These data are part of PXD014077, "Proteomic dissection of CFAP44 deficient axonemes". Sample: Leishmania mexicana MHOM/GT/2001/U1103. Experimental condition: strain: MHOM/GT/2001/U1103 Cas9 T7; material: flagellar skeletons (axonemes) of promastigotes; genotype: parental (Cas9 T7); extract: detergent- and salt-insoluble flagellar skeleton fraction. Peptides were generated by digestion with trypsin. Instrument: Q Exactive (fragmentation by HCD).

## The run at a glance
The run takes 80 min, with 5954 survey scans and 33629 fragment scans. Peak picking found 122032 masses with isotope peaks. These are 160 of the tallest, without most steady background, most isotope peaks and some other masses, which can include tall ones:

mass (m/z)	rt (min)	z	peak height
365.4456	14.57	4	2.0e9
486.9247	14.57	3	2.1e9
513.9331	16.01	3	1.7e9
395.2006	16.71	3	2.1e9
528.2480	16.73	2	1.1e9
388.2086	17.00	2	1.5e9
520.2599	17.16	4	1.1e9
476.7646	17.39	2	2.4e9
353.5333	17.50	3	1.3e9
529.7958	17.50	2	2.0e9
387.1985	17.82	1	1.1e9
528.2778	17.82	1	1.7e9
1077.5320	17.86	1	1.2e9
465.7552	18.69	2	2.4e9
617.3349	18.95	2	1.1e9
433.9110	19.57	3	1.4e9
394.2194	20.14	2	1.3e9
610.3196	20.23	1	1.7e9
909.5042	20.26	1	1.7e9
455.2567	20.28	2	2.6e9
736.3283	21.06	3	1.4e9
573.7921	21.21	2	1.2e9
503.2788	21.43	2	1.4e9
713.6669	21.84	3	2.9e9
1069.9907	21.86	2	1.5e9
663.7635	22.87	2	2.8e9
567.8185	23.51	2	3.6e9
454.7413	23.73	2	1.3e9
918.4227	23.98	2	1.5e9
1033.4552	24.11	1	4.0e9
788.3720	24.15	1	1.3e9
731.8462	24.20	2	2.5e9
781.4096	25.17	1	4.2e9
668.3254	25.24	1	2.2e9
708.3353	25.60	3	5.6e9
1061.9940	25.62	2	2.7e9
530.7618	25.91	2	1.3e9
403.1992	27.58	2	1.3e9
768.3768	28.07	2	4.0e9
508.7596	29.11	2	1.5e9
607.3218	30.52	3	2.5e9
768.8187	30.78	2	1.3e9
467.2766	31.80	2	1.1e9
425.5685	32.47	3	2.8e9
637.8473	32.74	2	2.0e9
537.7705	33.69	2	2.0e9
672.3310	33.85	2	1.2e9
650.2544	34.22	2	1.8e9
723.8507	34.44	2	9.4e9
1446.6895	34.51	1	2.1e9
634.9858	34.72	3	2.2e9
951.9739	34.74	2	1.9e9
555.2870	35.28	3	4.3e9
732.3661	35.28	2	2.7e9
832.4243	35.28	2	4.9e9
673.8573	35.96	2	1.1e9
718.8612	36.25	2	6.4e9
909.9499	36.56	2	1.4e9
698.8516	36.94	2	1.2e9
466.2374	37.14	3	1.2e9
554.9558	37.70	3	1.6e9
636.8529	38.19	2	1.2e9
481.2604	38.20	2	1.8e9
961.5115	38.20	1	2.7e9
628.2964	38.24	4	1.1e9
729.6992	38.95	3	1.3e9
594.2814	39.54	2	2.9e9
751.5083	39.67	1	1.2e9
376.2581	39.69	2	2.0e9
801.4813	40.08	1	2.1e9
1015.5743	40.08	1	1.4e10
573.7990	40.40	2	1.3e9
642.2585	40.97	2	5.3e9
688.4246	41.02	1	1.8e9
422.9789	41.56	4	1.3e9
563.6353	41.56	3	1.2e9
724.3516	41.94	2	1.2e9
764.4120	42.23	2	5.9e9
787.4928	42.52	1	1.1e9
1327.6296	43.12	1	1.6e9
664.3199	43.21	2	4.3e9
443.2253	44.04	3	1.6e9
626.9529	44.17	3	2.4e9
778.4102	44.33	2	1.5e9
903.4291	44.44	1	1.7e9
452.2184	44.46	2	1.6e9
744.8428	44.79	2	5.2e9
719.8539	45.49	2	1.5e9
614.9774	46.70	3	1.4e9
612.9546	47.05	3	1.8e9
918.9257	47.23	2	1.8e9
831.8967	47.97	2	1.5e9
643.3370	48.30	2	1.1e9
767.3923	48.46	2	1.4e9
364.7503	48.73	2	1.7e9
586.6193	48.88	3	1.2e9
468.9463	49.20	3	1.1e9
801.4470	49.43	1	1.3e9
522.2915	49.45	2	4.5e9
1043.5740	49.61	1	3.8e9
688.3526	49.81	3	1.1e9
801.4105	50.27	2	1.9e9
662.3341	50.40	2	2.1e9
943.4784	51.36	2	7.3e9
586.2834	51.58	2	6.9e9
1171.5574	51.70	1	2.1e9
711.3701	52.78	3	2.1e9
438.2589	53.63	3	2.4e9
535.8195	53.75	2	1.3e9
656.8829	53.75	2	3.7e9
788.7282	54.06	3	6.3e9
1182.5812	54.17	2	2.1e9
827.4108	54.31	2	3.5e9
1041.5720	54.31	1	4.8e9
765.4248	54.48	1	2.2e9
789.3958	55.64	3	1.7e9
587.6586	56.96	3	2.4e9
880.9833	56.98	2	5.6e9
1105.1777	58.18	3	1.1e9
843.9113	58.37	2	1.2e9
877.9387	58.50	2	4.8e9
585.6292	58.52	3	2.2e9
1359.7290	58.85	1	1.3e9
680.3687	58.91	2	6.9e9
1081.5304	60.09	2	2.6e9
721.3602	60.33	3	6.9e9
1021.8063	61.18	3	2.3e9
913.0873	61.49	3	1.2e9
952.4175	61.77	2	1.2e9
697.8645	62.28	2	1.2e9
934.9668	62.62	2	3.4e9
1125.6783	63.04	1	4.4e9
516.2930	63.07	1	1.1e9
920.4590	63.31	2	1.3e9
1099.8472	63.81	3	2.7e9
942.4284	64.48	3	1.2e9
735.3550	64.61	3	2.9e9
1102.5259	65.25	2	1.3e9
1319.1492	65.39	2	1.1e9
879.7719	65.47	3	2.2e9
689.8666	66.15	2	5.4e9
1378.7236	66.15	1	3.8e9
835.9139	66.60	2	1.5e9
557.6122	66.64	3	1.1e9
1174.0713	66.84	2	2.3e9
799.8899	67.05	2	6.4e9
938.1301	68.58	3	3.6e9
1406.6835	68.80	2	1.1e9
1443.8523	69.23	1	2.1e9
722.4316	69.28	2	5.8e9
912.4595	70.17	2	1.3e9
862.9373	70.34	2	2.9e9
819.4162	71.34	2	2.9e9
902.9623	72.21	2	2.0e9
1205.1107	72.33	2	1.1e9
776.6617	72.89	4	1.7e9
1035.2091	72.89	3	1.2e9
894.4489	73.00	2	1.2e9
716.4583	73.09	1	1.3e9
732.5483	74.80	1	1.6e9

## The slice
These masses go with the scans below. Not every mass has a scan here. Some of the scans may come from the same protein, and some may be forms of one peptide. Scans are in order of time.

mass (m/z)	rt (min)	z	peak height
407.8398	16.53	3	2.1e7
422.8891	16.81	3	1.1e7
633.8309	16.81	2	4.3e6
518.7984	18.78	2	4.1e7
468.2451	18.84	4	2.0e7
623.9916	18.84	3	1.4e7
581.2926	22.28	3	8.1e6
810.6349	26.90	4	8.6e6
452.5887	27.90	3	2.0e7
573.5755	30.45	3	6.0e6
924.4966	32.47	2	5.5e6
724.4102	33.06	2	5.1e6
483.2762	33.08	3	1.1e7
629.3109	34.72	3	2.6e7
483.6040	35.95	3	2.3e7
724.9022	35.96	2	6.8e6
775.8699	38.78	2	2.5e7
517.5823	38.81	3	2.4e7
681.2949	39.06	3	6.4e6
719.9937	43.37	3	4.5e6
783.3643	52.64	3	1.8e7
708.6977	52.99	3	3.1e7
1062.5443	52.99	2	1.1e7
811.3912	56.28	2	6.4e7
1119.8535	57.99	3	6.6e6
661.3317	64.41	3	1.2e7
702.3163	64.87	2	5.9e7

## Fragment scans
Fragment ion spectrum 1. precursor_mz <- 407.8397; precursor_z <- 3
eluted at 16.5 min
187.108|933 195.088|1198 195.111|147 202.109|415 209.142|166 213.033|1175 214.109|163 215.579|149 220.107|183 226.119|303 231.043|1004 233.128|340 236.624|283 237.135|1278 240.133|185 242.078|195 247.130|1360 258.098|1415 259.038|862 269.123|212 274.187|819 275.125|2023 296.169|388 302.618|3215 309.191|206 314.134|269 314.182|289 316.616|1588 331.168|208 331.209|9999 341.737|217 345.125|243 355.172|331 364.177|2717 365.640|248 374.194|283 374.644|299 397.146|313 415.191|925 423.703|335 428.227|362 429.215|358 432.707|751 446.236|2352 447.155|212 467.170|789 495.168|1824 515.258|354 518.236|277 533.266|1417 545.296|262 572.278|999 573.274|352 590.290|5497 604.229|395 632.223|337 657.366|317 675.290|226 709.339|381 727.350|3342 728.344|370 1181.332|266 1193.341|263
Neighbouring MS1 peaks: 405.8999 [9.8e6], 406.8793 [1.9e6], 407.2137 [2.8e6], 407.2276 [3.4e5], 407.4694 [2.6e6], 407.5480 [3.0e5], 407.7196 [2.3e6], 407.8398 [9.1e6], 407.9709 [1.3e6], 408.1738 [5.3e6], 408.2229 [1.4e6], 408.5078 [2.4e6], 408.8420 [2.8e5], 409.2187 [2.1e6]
Call: C(+39.99)DVHHGSDGVR - leaning
Labelled peaks:
internal HG 195.088
internal VH-CO 209.142
a2 231.043
internal VH 237.135
internal HH-CO 247.130
b2 259.038
y2 274.187
internal HH 275.125
y3-NH3 314.182
b5++ 316.616
y3 331.209
b6++ 345.125
y7-H2O++ 355.172
y7++ 364.177
internal VHH 374.194
internal HGSD 397.146
y8-H2O++ 423.703
y4-H2O 428.227
y4-NH3 429.215
y8++ 432.707
y4 446.236
a4 467.170
b4 495.168
y5-H2O 515.258
y5 533.266
y6-H2O 572.278
y6 590.290
a5 604.229
b5 632.223
y7-H2O 709.339
y7 727.350

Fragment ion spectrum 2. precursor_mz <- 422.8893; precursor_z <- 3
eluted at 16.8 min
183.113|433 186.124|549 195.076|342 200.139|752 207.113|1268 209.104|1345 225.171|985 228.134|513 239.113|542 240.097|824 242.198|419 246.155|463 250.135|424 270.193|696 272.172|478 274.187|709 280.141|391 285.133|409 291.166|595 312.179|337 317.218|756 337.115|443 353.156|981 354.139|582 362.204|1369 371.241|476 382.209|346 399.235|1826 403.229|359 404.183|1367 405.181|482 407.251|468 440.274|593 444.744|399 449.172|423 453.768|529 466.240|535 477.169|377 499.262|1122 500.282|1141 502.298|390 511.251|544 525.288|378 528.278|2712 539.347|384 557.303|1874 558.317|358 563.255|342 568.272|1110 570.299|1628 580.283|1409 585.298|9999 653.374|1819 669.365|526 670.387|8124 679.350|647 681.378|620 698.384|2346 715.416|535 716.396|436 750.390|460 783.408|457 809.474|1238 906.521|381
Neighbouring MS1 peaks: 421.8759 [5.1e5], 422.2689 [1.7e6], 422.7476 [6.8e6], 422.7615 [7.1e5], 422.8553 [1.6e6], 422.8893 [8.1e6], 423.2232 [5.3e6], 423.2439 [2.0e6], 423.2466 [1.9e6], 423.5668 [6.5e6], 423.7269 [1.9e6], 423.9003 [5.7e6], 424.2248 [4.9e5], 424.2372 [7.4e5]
Call: RLHENDVEVR - fairly confident
Labelled peaks:
a2 242.198
b2 270.193
y2 274.187
y3 403.229
b3 407.251
y4 502.298

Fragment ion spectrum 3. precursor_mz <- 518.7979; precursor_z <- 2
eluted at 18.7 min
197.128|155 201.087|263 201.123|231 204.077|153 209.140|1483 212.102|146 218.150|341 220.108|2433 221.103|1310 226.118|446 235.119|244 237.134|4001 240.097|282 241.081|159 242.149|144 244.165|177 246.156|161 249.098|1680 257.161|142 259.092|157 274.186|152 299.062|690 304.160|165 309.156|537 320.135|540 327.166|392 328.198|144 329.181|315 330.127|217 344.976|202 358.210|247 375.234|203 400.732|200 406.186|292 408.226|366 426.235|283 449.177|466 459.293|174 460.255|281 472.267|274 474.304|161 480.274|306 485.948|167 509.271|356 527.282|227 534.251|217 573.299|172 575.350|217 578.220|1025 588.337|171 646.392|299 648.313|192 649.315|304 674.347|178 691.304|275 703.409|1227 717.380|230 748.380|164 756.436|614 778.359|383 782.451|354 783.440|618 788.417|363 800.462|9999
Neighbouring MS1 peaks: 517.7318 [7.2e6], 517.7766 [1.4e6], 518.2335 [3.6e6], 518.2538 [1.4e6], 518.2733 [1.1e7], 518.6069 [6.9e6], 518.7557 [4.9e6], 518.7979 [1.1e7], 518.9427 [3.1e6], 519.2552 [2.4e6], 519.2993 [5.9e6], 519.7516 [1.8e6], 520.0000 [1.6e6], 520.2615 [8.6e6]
Call: VHPGATVTVR - confident
Labelled peaks:
internal TV 201.123
a2 209.140
internal PGA 226.118
internal HP 235.119
b2 237.134
y2-NH3 257.161
y2 274.186
internal PGAT 327.166
internal GATV 329.181
y3-NH3 358.210
y3 375.234
y8++ 400.732
internal PGATV 426.235
y9-H2O++ 460.255
y4 474.304
internal PGATVT 527.282
y5 575.350
y6 646.392
y7 703.409
y8-H2O 782.451
y8-NH3 783.440
y8 800.462

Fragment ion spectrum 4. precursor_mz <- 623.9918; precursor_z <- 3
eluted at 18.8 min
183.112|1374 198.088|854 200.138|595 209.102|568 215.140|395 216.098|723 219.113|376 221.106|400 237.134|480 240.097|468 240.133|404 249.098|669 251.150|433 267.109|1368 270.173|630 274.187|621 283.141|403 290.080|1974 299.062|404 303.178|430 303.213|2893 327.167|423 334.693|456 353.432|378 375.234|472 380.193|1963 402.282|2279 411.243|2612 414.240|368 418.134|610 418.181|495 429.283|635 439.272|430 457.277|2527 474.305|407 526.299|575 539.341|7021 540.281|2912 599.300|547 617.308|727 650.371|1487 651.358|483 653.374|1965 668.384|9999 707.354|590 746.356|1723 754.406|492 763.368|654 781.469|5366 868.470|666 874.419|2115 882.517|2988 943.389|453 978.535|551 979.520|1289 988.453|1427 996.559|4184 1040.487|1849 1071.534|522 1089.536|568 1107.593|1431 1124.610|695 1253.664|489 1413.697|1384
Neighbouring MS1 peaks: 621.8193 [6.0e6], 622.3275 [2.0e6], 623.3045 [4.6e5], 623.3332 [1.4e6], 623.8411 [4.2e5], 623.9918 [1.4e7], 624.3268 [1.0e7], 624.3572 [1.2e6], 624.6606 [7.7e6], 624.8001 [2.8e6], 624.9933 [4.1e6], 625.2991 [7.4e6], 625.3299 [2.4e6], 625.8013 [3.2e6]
Call: KASGLC(+57.02)EQNTIEHVRK - confident
Labelled peaks:
b2-NH3 183.112
internal NT-H2O 198.088
b2 200.138
internal TI 215.140
internal NT 216.098
internal HV 237.134
internal EH-H2O 249.098
internal EH 267.109
y4++ 270.173
internal C(+57.02)E 290.080
y2 303.213
b4-NH3 327.167
y5++ 334.693
internal IEH 380.193
y3 402.282
a5 429.283
b5-H2O 439.272
b5 457.277
y4 539.341
b6-H2O 599.300
b6 617.308
y5-H2O 650.371
y5-NH3 651.358
y5 668.384
y11++ 707.354
b7 746.356
y6 781.469
b8 874.419
y7 882.517
y8-H2O 978.535
y8-NH3 979.520
b9 988.453
y8 996.559
y9-NH3 1107.593
y9 1124.610
y10 1253.664
y11 1413.697

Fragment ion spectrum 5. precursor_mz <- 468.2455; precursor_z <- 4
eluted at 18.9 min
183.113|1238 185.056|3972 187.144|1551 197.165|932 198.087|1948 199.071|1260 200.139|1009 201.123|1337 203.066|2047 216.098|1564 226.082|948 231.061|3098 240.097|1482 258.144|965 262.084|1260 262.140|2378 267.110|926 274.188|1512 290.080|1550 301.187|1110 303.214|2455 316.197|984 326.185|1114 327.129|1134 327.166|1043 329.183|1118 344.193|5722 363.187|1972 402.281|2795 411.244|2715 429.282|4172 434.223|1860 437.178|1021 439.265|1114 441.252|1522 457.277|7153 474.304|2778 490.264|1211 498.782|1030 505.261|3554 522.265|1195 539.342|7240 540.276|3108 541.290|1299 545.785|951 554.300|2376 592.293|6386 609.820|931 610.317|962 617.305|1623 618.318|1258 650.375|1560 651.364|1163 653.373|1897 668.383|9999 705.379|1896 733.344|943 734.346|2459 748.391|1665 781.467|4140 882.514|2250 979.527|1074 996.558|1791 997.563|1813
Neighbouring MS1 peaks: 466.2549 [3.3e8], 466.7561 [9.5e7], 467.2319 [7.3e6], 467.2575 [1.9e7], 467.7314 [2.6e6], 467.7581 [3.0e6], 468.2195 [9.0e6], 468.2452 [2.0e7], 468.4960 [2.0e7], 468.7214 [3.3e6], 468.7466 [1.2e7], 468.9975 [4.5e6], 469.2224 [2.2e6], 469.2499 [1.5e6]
The same neutral mass as scan 4, at another charge and at about the same time. Shared peaks include that scan's b6, y2, y3, y4, y5, y6, y7 and y8.
Call: KASGLC(+57.02)EQNTIEHVRK - confident
Labelled peaks:
b2-NH3 183.113
internal NT-H2O 198.087
b2 200.139
internal NT 216.098
internal SGL 258.144
internal C(+57.02)E-CO 262.084
internal EH 267.110
internal C(+57.02)E 290.080
y2 303.214
a4 316.197
b4-H2O 326.185
b4-NH3 327.166
internal NTI 329.183
b4 344.193
y3 402.281
a5 429.282
b5-H2O 439.265
b5 457.277
y8-NH3++ 490.264
y8++ 498.782
y4 539.342
y9-NH3++ 554.300
b6 617.305
y5-H2O 650.375
y5-NH3 651.364
y5 668.383
y6 781.467
y7 882.514
y8-NH3 979.527
y8 996.558
y8 isotope 997.563

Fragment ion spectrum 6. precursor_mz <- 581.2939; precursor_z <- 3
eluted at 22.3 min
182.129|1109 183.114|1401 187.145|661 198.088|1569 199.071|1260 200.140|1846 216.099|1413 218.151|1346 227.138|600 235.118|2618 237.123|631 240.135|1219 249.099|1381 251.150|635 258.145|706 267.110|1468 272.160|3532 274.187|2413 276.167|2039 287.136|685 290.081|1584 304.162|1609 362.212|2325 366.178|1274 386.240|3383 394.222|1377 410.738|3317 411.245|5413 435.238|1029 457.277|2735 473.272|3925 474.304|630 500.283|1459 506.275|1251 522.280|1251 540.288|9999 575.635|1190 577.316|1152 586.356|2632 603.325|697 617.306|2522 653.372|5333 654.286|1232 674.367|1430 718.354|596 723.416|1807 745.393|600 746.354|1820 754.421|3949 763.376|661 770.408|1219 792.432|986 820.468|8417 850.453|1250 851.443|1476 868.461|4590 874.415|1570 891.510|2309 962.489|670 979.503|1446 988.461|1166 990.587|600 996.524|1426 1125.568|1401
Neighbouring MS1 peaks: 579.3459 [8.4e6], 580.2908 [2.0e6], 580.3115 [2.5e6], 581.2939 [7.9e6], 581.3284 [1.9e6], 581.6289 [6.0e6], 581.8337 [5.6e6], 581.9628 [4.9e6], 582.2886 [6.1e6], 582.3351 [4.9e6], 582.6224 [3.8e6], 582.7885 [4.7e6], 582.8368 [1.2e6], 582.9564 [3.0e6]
Compared with scan 5, this peptide measures about 128.09 Da lighter. The peaks in common include that scan's b2, b5 and b6. Shifted by that mass: that scan's y3 to 274.187 (y2 here), y4 to 411.245 (y3 here), y5 to 540.288 (y4 here), y6 to 653.372 (y5 here), y7 to 754.421 (y6 here).
Call: KASGLC(+57.02)EQNTIEHVR - confident
Labelled peaks:
b2-H2O 182.129
b2-NH3 183.114
internal NT-H2O 198.088
b2 200.140
internal NT 216.099
internal SGL-H2O 240.135
internal EH-H2O 249.099
internal SGL 258.145
internal EH 267.110
y2 274.187
internal C(+57.02)E 290.081
internal EHV 366.178
y3-NH3 394.222
y3 411.245
b5 457.277
y4-H2O 522.280
y4 540.288
b6 617.306
y5 653.372
a7 718.354
b7 746.354
y6 754.421
y7-H2O 850.453
y7-NH3 851.443
y7 868.461
b8 874.415
y8-NH3 979.503
b9 988.461
y8 996.524
y9 1125.568

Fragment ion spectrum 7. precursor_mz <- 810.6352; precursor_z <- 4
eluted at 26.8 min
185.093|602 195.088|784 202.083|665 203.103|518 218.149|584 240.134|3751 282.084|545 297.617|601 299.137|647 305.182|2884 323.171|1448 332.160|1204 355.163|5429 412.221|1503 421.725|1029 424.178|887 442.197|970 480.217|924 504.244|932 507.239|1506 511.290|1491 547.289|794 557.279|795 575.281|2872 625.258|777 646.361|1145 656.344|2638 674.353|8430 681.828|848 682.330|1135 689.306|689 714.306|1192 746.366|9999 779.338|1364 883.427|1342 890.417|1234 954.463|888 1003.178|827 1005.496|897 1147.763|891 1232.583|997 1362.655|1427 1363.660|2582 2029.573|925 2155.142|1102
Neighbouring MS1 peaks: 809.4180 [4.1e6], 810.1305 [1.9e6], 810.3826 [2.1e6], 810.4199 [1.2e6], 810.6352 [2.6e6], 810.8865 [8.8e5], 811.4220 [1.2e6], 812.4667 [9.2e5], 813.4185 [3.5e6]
Call: YPAATAVPAADSSNAATTTNPSSHAHPAASDSAK as its M+2 isotope - fairly confident
Labelled peaks:
internal PS 185.093
internal SN 202.083
internal TT 203.103
y2 218.149
internal PAA 240.134
internal NPS 299.137
y3 305.182
b3 332.160
internal PAAD 355.163
internal PAATA 412.221
internal PSSHA 480.217
b5 504.244
y5 507.239
internal PAATAV 511.290
a6 547.289
b6 575.281
b7-H2O 656.344
b7 674.353
y14++ 681.828
y14++ isotope 682.330
y8 746.366
y9 883.427
y18++ 890.417
y10 954.463

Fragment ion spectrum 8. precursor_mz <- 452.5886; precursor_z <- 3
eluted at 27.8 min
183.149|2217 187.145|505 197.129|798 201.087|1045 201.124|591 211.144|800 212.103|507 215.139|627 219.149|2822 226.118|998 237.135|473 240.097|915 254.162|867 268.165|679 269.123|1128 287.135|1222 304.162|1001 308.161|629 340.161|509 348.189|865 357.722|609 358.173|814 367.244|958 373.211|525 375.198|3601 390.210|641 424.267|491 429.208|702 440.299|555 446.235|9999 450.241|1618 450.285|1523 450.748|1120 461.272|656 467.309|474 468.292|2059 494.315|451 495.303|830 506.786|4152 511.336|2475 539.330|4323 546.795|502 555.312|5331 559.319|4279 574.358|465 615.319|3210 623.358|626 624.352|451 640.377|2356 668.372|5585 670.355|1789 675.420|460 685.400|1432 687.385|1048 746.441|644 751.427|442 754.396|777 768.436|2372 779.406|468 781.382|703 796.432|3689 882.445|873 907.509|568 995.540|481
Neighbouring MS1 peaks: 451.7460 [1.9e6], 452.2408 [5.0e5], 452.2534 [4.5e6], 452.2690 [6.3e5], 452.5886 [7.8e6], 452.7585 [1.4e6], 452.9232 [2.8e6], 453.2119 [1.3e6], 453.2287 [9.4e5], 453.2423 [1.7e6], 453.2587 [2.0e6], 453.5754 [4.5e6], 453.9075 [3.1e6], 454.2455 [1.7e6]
Call: FVPLQRPQGSAR - fairly confident
Labelled peaks:
a2 219.149
y6++ 308.161
y4 390.210
y8++ 450.241
internal PLQR 495.303
y9++ 506.786
b10-H2O++ 546.795
y10++ 555.312
y6 615.319
y7-NH3 754.396
y8-NH3 882.445
y9-NH3 995.540

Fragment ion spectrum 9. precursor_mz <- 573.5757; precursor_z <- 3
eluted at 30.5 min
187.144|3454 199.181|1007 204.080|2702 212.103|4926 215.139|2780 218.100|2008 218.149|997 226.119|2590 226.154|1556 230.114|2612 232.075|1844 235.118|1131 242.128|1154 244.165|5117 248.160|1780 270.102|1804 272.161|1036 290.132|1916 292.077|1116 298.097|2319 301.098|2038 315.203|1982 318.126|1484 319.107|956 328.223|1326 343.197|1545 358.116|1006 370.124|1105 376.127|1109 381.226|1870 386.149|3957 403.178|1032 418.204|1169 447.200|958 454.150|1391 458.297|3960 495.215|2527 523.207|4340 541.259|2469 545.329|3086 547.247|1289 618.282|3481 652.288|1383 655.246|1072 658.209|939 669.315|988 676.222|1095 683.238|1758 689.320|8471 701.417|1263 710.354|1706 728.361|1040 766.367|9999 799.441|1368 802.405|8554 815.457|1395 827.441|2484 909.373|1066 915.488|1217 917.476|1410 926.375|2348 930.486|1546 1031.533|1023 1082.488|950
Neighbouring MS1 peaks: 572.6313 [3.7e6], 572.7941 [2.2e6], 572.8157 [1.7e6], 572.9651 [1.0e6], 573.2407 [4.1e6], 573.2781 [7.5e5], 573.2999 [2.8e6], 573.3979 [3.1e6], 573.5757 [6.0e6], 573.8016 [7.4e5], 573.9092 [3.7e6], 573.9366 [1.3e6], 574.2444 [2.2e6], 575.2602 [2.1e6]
Call: WMC(+57.02)ASGVC(+57.02)PQC(+57.02)HPK as its M+1 isotope - confident
Labelled peaks:
y2-H2O 226.154
y2 244.165
a2 290.132
b2 318.126
y3 381.226
y4 541.259
y5-NH3 652.288
y5 669.315
y6 766.367
y7-NH3 909.373
y9 1082.488

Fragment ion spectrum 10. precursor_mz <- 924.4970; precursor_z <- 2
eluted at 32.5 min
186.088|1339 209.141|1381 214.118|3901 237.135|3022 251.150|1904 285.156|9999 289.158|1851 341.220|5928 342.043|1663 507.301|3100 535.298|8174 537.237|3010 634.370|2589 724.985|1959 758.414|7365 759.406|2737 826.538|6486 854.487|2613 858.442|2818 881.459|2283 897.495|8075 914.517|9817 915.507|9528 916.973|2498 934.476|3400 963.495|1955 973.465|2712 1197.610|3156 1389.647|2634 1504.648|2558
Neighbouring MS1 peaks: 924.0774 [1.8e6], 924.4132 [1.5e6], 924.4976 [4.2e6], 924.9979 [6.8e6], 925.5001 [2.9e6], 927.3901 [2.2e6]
Call: VNALHVQGN(+0.98)GAVLRENR - leaning
Labelled peaks:
internal NA 186.088
internal HV-CO 209.141
b2 214.118
internal HV 237.135
internal LH 251.150
b3 285.156
y2 289.158
internal GAVL 341.220
a5 507.301
b5 535.298
b6 634.370
y8-NH3 897.495
y8 914.517
b9 934.476
y11-NH3 1197.610

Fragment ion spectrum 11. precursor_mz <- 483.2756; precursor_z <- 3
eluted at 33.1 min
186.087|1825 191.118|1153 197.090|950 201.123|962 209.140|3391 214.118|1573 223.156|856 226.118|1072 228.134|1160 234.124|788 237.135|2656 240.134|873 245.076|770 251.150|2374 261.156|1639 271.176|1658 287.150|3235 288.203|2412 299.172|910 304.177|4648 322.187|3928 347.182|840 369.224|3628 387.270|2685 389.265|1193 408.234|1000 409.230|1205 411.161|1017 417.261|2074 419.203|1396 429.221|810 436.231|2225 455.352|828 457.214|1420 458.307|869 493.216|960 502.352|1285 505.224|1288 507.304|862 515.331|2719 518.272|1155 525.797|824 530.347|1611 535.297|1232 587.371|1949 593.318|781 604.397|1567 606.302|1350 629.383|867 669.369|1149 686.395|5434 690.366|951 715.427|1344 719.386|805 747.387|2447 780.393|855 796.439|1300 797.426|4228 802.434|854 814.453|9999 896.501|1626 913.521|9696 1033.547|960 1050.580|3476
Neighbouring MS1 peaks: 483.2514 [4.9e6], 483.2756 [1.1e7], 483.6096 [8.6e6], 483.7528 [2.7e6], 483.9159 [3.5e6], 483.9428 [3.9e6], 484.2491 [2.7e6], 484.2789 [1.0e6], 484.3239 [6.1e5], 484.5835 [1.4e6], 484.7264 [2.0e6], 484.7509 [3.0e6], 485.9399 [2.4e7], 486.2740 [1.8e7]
Call: VNALHVQGNGAVLR - confident
Labelled peaks:
internal NA 186.087
b2-NH3 197.090
internal HV-CO 209.140
b2 214.118
internal LH-CO 223.156
internal VQ 228.134
internal HV 237.135
internal LH 251.150
y2-NH3 271.176
y2 288.203
internal NAL 299.172
internal ALH 322.187
y3 387.270
internal NALH 436.231
y4 458.307
a5 507.304
y5 515.331
b5-NH3 518.272
y10++ 525.797
b5 535.297
y7-NH3 669.369
y7 686.395
y8-NH3 797.426
y8 814.453
y9-NH3 896.501
y9 913.521
y10-NH3 1033.547
y10 1050.580

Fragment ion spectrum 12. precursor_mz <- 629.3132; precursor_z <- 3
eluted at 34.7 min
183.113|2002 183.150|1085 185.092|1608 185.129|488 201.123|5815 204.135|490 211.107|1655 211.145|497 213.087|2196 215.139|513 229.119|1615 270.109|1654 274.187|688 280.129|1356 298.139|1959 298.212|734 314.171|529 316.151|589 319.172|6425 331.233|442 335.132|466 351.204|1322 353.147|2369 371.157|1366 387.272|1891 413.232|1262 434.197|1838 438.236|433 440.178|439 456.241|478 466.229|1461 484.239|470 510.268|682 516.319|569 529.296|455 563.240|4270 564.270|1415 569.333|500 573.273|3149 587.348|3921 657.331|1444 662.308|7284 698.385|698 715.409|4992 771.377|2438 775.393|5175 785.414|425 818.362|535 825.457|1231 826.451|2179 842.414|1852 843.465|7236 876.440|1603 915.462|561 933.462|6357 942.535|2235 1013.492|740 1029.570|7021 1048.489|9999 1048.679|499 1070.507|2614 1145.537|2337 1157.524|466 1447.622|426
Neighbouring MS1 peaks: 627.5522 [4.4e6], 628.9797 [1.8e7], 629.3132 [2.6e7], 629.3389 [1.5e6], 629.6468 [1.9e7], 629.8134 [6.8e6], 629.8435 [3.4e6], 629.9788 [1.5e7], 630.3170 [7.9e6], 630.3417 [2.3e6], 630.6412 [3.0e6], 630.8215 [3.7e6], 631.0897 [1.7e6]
Call: no confident match
Part of the spectrum fits: LPDGTLVEDGSR/2 at m/z 629.82, with b2 211.145, y3 319.172, y4 434.197, b5 484.239, y5 563.240, y6 662.308, y7 775.393, y8 876.440, y9 933.462, y10 1048.489, y11 1145.537

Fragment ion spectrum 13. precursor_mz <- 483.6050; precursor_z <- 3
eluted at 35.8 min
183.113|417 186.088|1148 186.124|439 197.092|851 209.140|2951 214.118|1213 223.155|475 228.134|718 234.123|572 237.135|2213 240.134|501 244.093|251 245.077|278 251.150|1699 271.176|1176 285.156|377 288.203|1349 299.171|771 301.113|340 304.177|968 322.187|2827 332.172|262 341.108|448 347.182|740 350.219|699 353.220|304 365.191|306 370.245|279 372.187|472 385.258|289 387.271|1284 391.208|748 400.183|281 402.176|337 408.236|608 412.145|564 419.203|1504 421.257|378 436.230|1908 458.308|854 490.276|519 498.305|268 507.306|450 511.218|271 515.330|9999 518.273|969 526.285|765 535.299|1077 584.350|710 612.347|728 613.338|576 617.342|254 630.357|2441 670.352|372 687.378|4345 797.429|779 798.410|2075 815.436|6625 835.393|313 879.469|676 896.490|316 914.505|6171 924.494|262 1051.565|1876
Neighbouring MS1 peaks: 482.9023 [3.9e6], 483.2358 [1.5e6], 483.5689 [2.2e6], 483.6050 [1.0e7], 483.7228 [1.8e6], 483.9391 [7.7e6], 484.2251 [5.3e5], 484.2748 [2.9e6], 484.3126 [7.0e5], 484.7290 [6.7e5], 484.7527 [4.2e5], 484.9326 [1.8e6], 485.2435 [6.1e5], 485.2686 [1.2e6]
Relative to scan 11, this peptide measures about 0.99 Da heavier. Recurring here: that scan's b2, b5, y2, y3, y4 and y5. Shifted by that mass, divided by the ion's charge: that scan's y7 to 687.378, y8 to 815.436, y9 to 914.505, y10 to 1051.565, y10++ to 526.285.
Call: VNALHVQGN(+0.98)GAVLR - confident
Labelled peaks:
internal NA 186.088
a2 186.124
b2-NH3 197.092
internal HV-CO 209.140
b2 214.118
internal LH-CO 223.155
internal VQ 228.134
internal HV 237.135
internal N(+0.98)GA 244.093
internal LH 251.150
y2-NH3 271.176
b3 285.156
y2 288.203
internal NAL 299.171
internal QGN(+0.98) 301.113
internal ALH 322.187
internal LHV 350.219
internal HVQ 365.191
y3-NH3 370.245
y3 387.271
internal VQGN(+0.98) 400.183
internal ALHV 421.257
internal NALH 436.230
y4 458.308
y5-NH3 498.305
a5 507.306
y5 515.330
b5-NH3 518.273
y10++ 526.285
b5 535.299
b6-NH3 617.342
y6 630.357
y7-NH3 670.352
y7 687.378
y8-NH3 798.410
y8 815.436
y9 914.505
y10 1051.565

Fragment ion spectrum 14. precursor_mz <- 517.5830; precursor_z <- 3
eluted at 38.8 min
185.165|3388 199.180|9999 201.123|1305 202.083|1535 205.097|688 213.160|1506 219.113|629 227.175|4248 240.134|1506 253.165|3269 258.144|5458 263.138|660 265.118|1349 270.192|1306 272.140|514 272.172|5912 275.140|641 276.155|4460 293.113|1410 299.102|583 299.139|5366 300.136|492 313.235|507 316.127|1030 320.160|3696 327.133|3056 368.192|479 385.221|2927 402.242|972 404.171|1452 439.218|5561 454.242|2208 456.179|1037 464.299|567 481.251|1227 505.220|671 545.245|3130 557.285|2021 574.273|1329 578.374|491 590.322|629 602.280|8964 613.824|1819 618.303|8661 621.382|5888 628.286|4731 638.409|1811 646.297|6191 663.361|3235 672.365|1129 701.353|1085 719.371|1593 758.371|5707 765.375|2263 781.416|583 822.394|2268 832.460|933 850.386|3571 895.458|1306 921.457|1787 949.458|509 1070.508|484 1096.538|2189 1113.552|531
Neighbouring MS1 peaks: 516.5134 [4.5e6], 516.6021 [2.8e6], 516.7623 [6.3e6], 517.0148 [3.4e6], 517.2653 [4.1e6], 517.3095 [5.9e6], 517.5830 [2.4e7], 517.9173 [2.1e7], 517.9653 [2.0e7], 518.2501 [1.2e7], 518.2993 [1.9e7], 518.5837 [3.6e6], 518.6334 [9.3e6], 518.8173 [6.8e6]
Call: IRDC(+57.02)TFGVYYEK - confident
Labelled peaks:
b2-NH3 253.165
y2-H2O 258.144
b2 270.192
y2 276.155
internal GVY 320.160
b3-NH3 368.192
b3 385.221
y3 439.218
internal YYE 456.179
b4 545.245
y4 602.280
a5 618.303
b5-H2O 628.286
b5 646.297
y5 701.353
y6 758.371
a7 822.394
b7 850.386
a8 921.457
b8 949.458

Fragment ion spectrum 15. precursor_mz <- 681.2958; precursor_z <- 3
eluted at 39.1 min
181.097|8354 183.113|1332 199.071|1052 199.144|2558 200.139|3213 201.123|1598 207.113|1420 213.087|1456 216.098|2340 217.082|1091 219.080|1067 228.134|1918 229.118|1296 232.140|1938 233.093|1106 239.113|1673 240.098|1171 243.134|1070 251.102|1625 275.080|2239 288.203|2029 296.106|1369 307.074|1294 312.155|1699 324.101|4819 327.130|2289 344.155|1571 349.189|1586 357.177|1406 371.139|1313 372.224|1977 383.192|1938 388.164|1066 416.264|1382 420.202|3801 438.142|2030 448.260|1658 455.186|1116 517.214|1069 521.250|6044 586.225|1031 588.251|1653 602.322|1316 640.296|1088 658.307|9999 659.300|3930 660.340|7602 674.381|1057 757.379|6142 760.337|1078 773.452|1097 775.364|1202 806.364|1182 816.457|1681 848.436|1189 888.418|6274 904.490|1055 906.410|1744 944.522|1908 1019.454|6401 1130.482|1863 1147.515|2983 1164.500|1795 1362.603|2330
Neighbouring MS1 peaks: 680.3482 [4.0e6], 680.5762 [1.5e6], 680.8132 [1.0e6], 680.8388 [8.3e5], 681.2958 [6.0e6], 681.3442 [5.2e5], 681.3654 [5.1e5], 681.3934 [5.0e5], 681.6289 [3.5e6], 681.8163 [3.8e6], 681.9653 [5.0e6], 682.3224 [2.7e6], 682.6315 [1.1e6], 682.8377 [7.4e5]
Call: YC(+57.02)NLESQQMMVHTGMGR - confident
Labelled peaks:
y2 232.140
a2 296.106
b2 324.101
internal SQQ 344.155
internal NLE 357.177
internal C(+57.02)NL 388.164
y4 420.202
b3 438.142
y5 521.250
y6-H2O 640.296
y6 658.307
y7 757.379
y8 888.418
y9 1019.454
y10-NH3 1130.482
y10 1147.515
y12 1362.603
Likely interfering peptide: VVEEMDPDVAMK/2 at m/z 681.82, with b2 199.144, y3 349.189, y4 448.260, y6 660.340, y7 775.364, y8 906.410

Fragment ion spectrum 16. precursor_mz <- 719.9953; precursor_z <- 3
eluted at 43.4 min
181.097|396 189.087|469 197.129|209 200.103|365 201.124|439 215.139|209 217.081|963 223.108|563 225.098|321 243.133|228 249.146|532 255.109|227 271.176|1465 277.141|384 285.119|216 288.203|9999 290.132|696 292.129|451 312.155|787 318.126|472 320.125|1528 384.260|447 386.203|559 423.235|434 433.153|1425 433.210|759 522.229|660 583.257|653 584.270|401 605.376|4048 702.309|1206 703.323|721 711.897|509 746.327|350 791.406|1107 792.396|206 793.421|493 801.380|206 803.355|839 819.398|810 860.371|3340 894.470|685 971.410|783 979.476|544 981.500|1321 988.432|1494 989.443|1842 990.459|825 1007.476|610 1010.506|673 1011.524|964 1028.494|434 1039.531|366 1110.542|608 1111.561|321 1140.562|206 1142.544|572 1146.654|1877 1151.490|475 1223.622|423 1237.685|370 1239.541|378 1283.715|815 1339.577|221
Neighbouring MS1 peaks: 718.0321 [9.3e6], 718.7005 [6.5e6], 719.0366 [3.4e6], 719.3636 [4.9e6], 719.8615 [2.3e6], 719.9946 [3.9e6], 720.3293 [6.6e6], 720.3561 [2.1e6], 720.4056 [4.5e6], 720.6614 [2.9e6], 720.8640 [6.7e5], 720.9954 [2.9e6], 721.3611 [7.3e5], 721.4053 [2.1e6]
Call: DRYSPTVTSYQGGYC(+57.02)FTR - confident
Labelled peaks:
b2-NH3 255.109
y3 423.235
b4 522.229
y5 746.327
a7 791.406
b7-H2O 801.380
y6 803.355
b7 819.398
y7 860.371
y8-NH3 971.410
a9 979.476
y8 988.432
y8 isotope 989.443
b9-NH3 990.459
b9 1007.476
y9 1151.490
y11 1339.577

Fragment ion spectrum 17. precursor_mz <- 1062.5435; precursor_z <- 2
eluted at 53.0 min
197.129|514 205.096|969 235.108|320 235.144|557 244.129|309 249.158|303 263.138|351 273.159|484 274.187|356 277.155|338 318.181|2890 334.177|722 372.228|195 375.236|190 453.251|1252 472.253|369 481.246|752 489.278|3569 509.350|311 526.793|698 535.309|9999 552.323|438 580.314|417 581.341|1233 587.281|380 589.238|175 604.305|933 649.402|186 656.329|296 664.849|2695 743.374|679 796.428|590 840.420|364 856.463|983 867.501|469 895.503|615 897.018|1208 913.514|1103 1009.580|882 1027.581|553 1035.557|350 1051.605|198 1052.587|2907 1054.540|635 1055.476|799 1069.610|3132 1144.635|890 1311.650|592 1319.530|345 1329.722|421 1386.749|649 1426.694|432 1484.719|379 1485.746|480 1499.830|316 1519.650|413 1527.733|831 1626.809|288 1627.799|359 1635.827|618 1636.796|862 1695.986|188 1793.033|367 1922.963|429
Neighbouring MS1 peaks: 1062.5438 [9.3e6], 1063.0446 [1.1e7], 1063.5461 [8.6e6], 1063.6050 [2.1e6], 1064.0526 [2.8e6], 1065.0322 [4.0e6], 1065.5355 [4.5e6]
Call: FGLYVTDGSDPVIRDNTVR - confident
Labelled peaks:
internal PV 197.129
b2 205.096
internal YV-CO 235.144
internal LY-CO 249.158
internal YV 263.138
y2 274.187
internal LY 277.155
b3 318.181
internal GLY 334.177
y3 375.236
a4 453.251
y4-NH3 472.253
b4 481.246
y4 489.278
y9-NH3++ 526.793
y9++ 535.309
b5 580.314
internal PVIRD 581.341
y5-NH3 587.281
y5 604.305
y12++ 664.849
y6-NH3 743.374
y7-NH3 856.463
y9-H2O 1051.605
y9-NH3 1052.587
b10 1055.476
y9 1069.610
y13-NH3 1426.694
y14-NH3 1527.733
y15-NH3 1626.809
y15-NH3 isotope 1627.799

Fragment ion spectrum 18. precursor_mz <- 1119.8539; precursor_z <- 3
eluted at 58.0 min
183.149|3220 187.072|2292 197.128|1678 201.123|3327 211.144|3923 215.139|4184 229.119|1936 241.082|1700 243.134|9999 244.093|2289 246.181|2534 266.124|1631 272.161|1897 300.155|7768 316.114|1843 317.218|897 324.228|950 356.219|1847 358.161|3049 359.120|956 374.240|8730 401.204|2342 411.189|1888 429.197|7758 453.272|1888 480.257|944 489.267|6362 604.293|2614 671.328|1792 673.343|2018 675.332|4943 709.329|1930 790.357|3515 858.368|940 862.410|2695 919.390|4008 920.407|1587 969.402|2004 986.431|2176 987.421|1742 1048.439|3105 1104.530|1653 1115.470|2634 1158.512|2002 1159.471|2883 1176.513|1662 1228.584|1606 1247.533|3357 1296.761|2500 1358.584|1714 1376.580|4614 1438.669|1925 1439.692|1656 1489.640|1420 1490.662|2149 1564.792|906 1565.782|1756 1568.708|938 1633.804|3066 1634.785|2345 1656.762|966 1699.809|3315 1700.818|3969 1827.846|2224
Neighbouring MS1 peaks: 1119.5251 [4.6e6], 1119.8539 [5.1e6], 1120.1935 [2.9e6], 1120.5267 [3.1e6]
Call: ADLELENYNDTLHGAPLIEAQEEDADDGAVK as its M+2 isotope - leaning; else ADLELENYN(+0.98)DTLHGAPLIEAQEEDADDGAVK as its M+1 isotope - doubtful; else ADLELEN(+0.98)YNDTLHGAPLIEAQEEDADDGAVK as its M+1 isotope - doubtful
The 1 Da shift has two readings: isotope or deamidation.
Labelled peaks (first sequence):
internal PL-CO 183.149
b2 187.072
internal TL-H2O 197.128
internal DL-CO 201.123
internal PL 211.144
internal TL 215.139
internal DL 229.119
internal LE 243.134
internal EN 244.093
y2 246.181
internal HGA 266.124
a3 272.161
b3 300.155
internal EDA 316.114
y3 317.218
internal PLI 324.228
internal LEL 356.219
internal DLE 358.161
internal ADDG 359.120
y4 374.240
a4 401.204
b4-H2O 411.189
b4 429.197
internal PLIE 453.272
y5 489.267
y6 604.293
b6 671.328
y7 675.332
y8 790.357
y9 919.390
y10 1048.439
b10-H2O 1159.471
y11 1176.513
y12 1247.533
y13-H2O 1358.584
y13 1376.580
y14 1489.640
b14-NH3 1568.708
b15 1656.762
y16 1699.809
y16 isotope 1700.818
y18 1827.846

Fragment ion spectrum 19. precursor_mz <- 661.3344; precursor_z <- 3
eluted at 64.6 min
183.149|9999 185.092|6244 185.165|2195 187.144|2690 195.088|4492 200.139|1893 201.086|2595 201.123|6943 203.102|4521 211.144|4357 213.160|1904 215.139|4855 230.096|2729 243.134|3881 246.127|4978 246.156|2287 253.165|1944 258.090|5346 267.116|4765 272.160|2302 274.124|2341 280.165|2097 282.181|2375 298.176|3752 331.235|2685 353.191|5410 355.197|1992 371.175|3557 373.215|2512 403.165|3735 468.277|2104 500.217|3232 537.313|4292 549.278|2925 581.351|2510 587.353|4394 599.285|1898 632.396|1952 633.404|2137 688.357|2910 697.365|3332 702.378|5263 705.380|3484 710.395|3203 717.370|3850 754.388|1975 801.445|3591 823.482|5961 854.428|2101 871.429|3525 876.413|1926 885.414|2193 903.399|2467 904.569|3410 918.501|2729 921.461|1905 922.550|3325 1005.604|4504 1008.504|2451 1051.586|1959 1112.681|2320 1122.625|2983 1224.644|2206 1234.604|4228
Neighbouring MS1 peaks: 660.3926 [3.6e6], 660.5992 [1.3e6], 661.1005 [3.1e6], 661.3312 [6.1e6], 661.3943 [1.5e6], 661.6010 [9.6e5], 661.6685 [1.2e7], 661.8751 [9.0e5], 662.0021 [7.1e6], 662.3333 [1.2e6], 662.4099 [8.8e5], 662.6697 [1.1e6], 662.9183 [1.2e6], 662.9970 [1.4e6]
Call: no confident match

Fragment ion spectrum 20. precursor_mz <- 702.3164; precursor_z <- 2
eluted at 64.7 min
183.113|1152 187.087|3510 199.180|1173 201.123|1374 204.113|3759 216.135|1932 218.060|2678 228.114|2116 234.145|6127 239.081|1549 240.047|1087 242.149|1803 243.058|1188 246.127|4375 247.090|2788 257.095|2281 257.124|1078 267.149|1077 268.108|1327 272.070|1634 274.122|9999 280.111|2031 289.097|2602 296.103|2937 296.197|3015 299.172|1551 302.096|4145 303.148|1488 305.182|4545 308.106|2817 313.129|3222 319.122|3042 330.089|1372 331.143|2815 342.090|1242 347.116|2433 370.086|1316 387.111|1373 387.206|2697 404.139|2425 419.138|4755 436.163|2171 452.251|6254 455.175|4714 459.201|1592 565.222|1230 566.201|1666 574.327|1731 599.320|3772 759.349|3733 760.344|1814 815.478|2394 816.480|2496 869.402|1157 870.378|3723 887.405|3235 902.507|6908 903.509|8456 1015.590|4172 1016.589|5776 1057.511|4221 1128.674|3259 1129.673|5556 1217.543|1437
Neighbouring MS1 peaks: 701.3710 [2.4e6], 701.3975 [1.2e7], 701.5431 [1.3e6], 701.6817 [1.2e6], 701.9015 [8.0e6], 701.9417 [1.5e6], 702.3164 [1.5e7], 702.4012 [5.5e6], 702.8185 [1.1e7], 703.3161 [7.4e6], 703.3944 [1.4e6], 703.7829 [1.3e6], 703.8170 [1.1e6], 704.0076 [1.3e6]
Call: WC(+57.02)GIQC(+57.02)FFASK - confident
Labelled peaks:
y2-H2O 216.135
y2 234.145
internal GIQ 299.172
y3 305.182
a2 319.122
internal C(+57.02)GI 331.143
b2 347.116
b3 404.139
internal QC(+57.02)F 436.163
y4 452.251
internal C(+57.02)FF 455.175
internal C(+57.02)GIQ 459.201
y5 599.320
y6 759.349
y7-H2O 869.402
y7-NH3 870.378
y7 887.405
y9 1057.511
y10 1217.543
Likely interfering peptide: LC(+57.02)LLSLQQLSAR/2 at m/z 701.40, with b2 274.122, b3 387.206, y5 574.327, y7 815.478, y8 902.507, y9 1015.590, y10 1128.674

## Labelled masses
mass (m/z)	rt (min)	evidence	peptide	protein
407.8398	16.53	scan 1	C(+39.99)DVHHGSDGVR (uncertain)	Right handed beta helix domain-containing protein (E9ALF3), if the peptide is right
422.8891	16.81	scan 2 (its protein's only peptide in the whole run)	RLHENDVEVR	Probable eukaryotic initiation factor 4A (E9B4Z0) (rests on one peptide)
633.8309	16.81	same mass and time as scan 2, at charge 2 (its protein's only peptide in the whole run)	RLHENDVEVR	Probable eukaryotic initiation factor 4A (E9B4Z0) (rests on one peptide)
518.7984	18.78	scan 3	VHPGATVTVR	Right handed beta helix domain-containing protein (E9ALF3)
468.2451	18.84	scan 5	KASGLC(+57.02)EQNTIEHVRK	Right handed beta helix domain-containing protein (E9ALF3)
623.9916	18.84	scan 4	KASGLC(+57.02)EQNTIEHVRK	Right handed beta helix domain-containing protein (E9ALF3)
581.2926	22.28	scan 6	KASGLC(+57.02)EQNTIEHVR	Right handed beta helix domain-containing protein (E9ALF3)
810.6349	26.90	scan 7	YPAATAVPAADSSNAATTTNPSSHAHPAASDSAK as its M+2 isotope	Uncharacterized protein (E9AMQ5)
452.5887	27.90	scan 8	FVPLQRPQGSAR	Uncharacterized protein (E9AMQ5)
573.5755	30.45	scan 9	WMC(+57.02)ASGVC(+57.02)PQC(+57.02)HPK as its M+1 isotope	Uncharacterized protein (E9AMQ5)
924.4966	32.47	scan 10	VNALHVQGN(+0.98)GAVLRENR (uncertain)	Right handed beta helix domain-containing protein (E9ALF3), if the peptide is right
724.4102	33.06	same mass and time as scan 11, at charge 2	VNALHVQGNGAVLR	Right handed beta helix domain-containing protein (E9ALF3)
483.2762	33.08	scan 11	VNALHVQGNGAVLR	Right handed beta helix domain-containing protein (E9ALF3)
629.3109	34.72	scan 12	unassigned	-
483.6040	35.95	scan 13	VNALHVQGN(+0.98)GAVLR	Right handed beta helix domain-containing protein (E9ALF3)
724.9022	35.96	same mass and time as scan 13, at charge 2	VNALHVQGN(+0.98)GAVLR	Right handed beta helix domain-containing protein (E9ALF3)
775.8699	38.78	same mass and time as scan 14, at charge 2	IRDC(+57.02)TFGVYYEK	Right handed beta helix domain-containing protein (E9ALF3)
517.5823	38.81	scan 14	IRDC(+57.02)TFGVYYEK	Right handed beta helix domain-containing protein (E9ALF3)
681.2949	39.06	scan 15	YC(+57.02)NLESQQMMVHTGMGR	Uncharacterized protein (E9AMQ5)
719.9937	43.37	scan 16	DRYSPTVTSYQGGYC(+57.02)FTR	Uncharacterized protein (E9AMQ5)
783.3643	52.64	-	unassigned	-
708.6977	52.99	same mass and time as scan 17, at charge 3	FGLYVTDGSDPVIRDNTVR	Right handed beta helix domain-containing protein (E9ALF3)
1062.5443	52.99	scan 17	FGLYVTDGSDPVIRDNTVR	Right handed beta helix domain-containing protein (E9ALF3)
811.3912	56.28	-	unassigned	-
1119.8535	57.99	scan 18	ADLELENYNDTLHGAPLIEAQEEDADDGAVK as its M+2 isotope (uncertain)	Uncharacterized protein (E9AMQ5)
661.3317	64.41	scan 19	unassigned	-
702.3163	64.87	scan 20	WC(+57.02)GIQC(+57.02)FFASK	Right handed beta helix domain-containing protein (E9ALF3)

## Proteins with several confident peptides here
- Scans 3, 4, 5, 6, 11, 13, 14, 17 and 20: 7 peptides of Right handed beta helix domain-containing protein (LMXM_08_29_2710, E9ALF3). These scans cover residues 114-123, 157-170 and 174-231 of its 278 residues. Scans 1 and 10 may belong here too.
- Scans 7, 8, 9, 15, 16 and 18: 6 peptides of Uncharacterized protein (LMXM_09_0540, E9AMQ5). These scans cover residues 795-808, 842-853, 918-935, 993-1040 and 1058-1091 of its 1099 residues.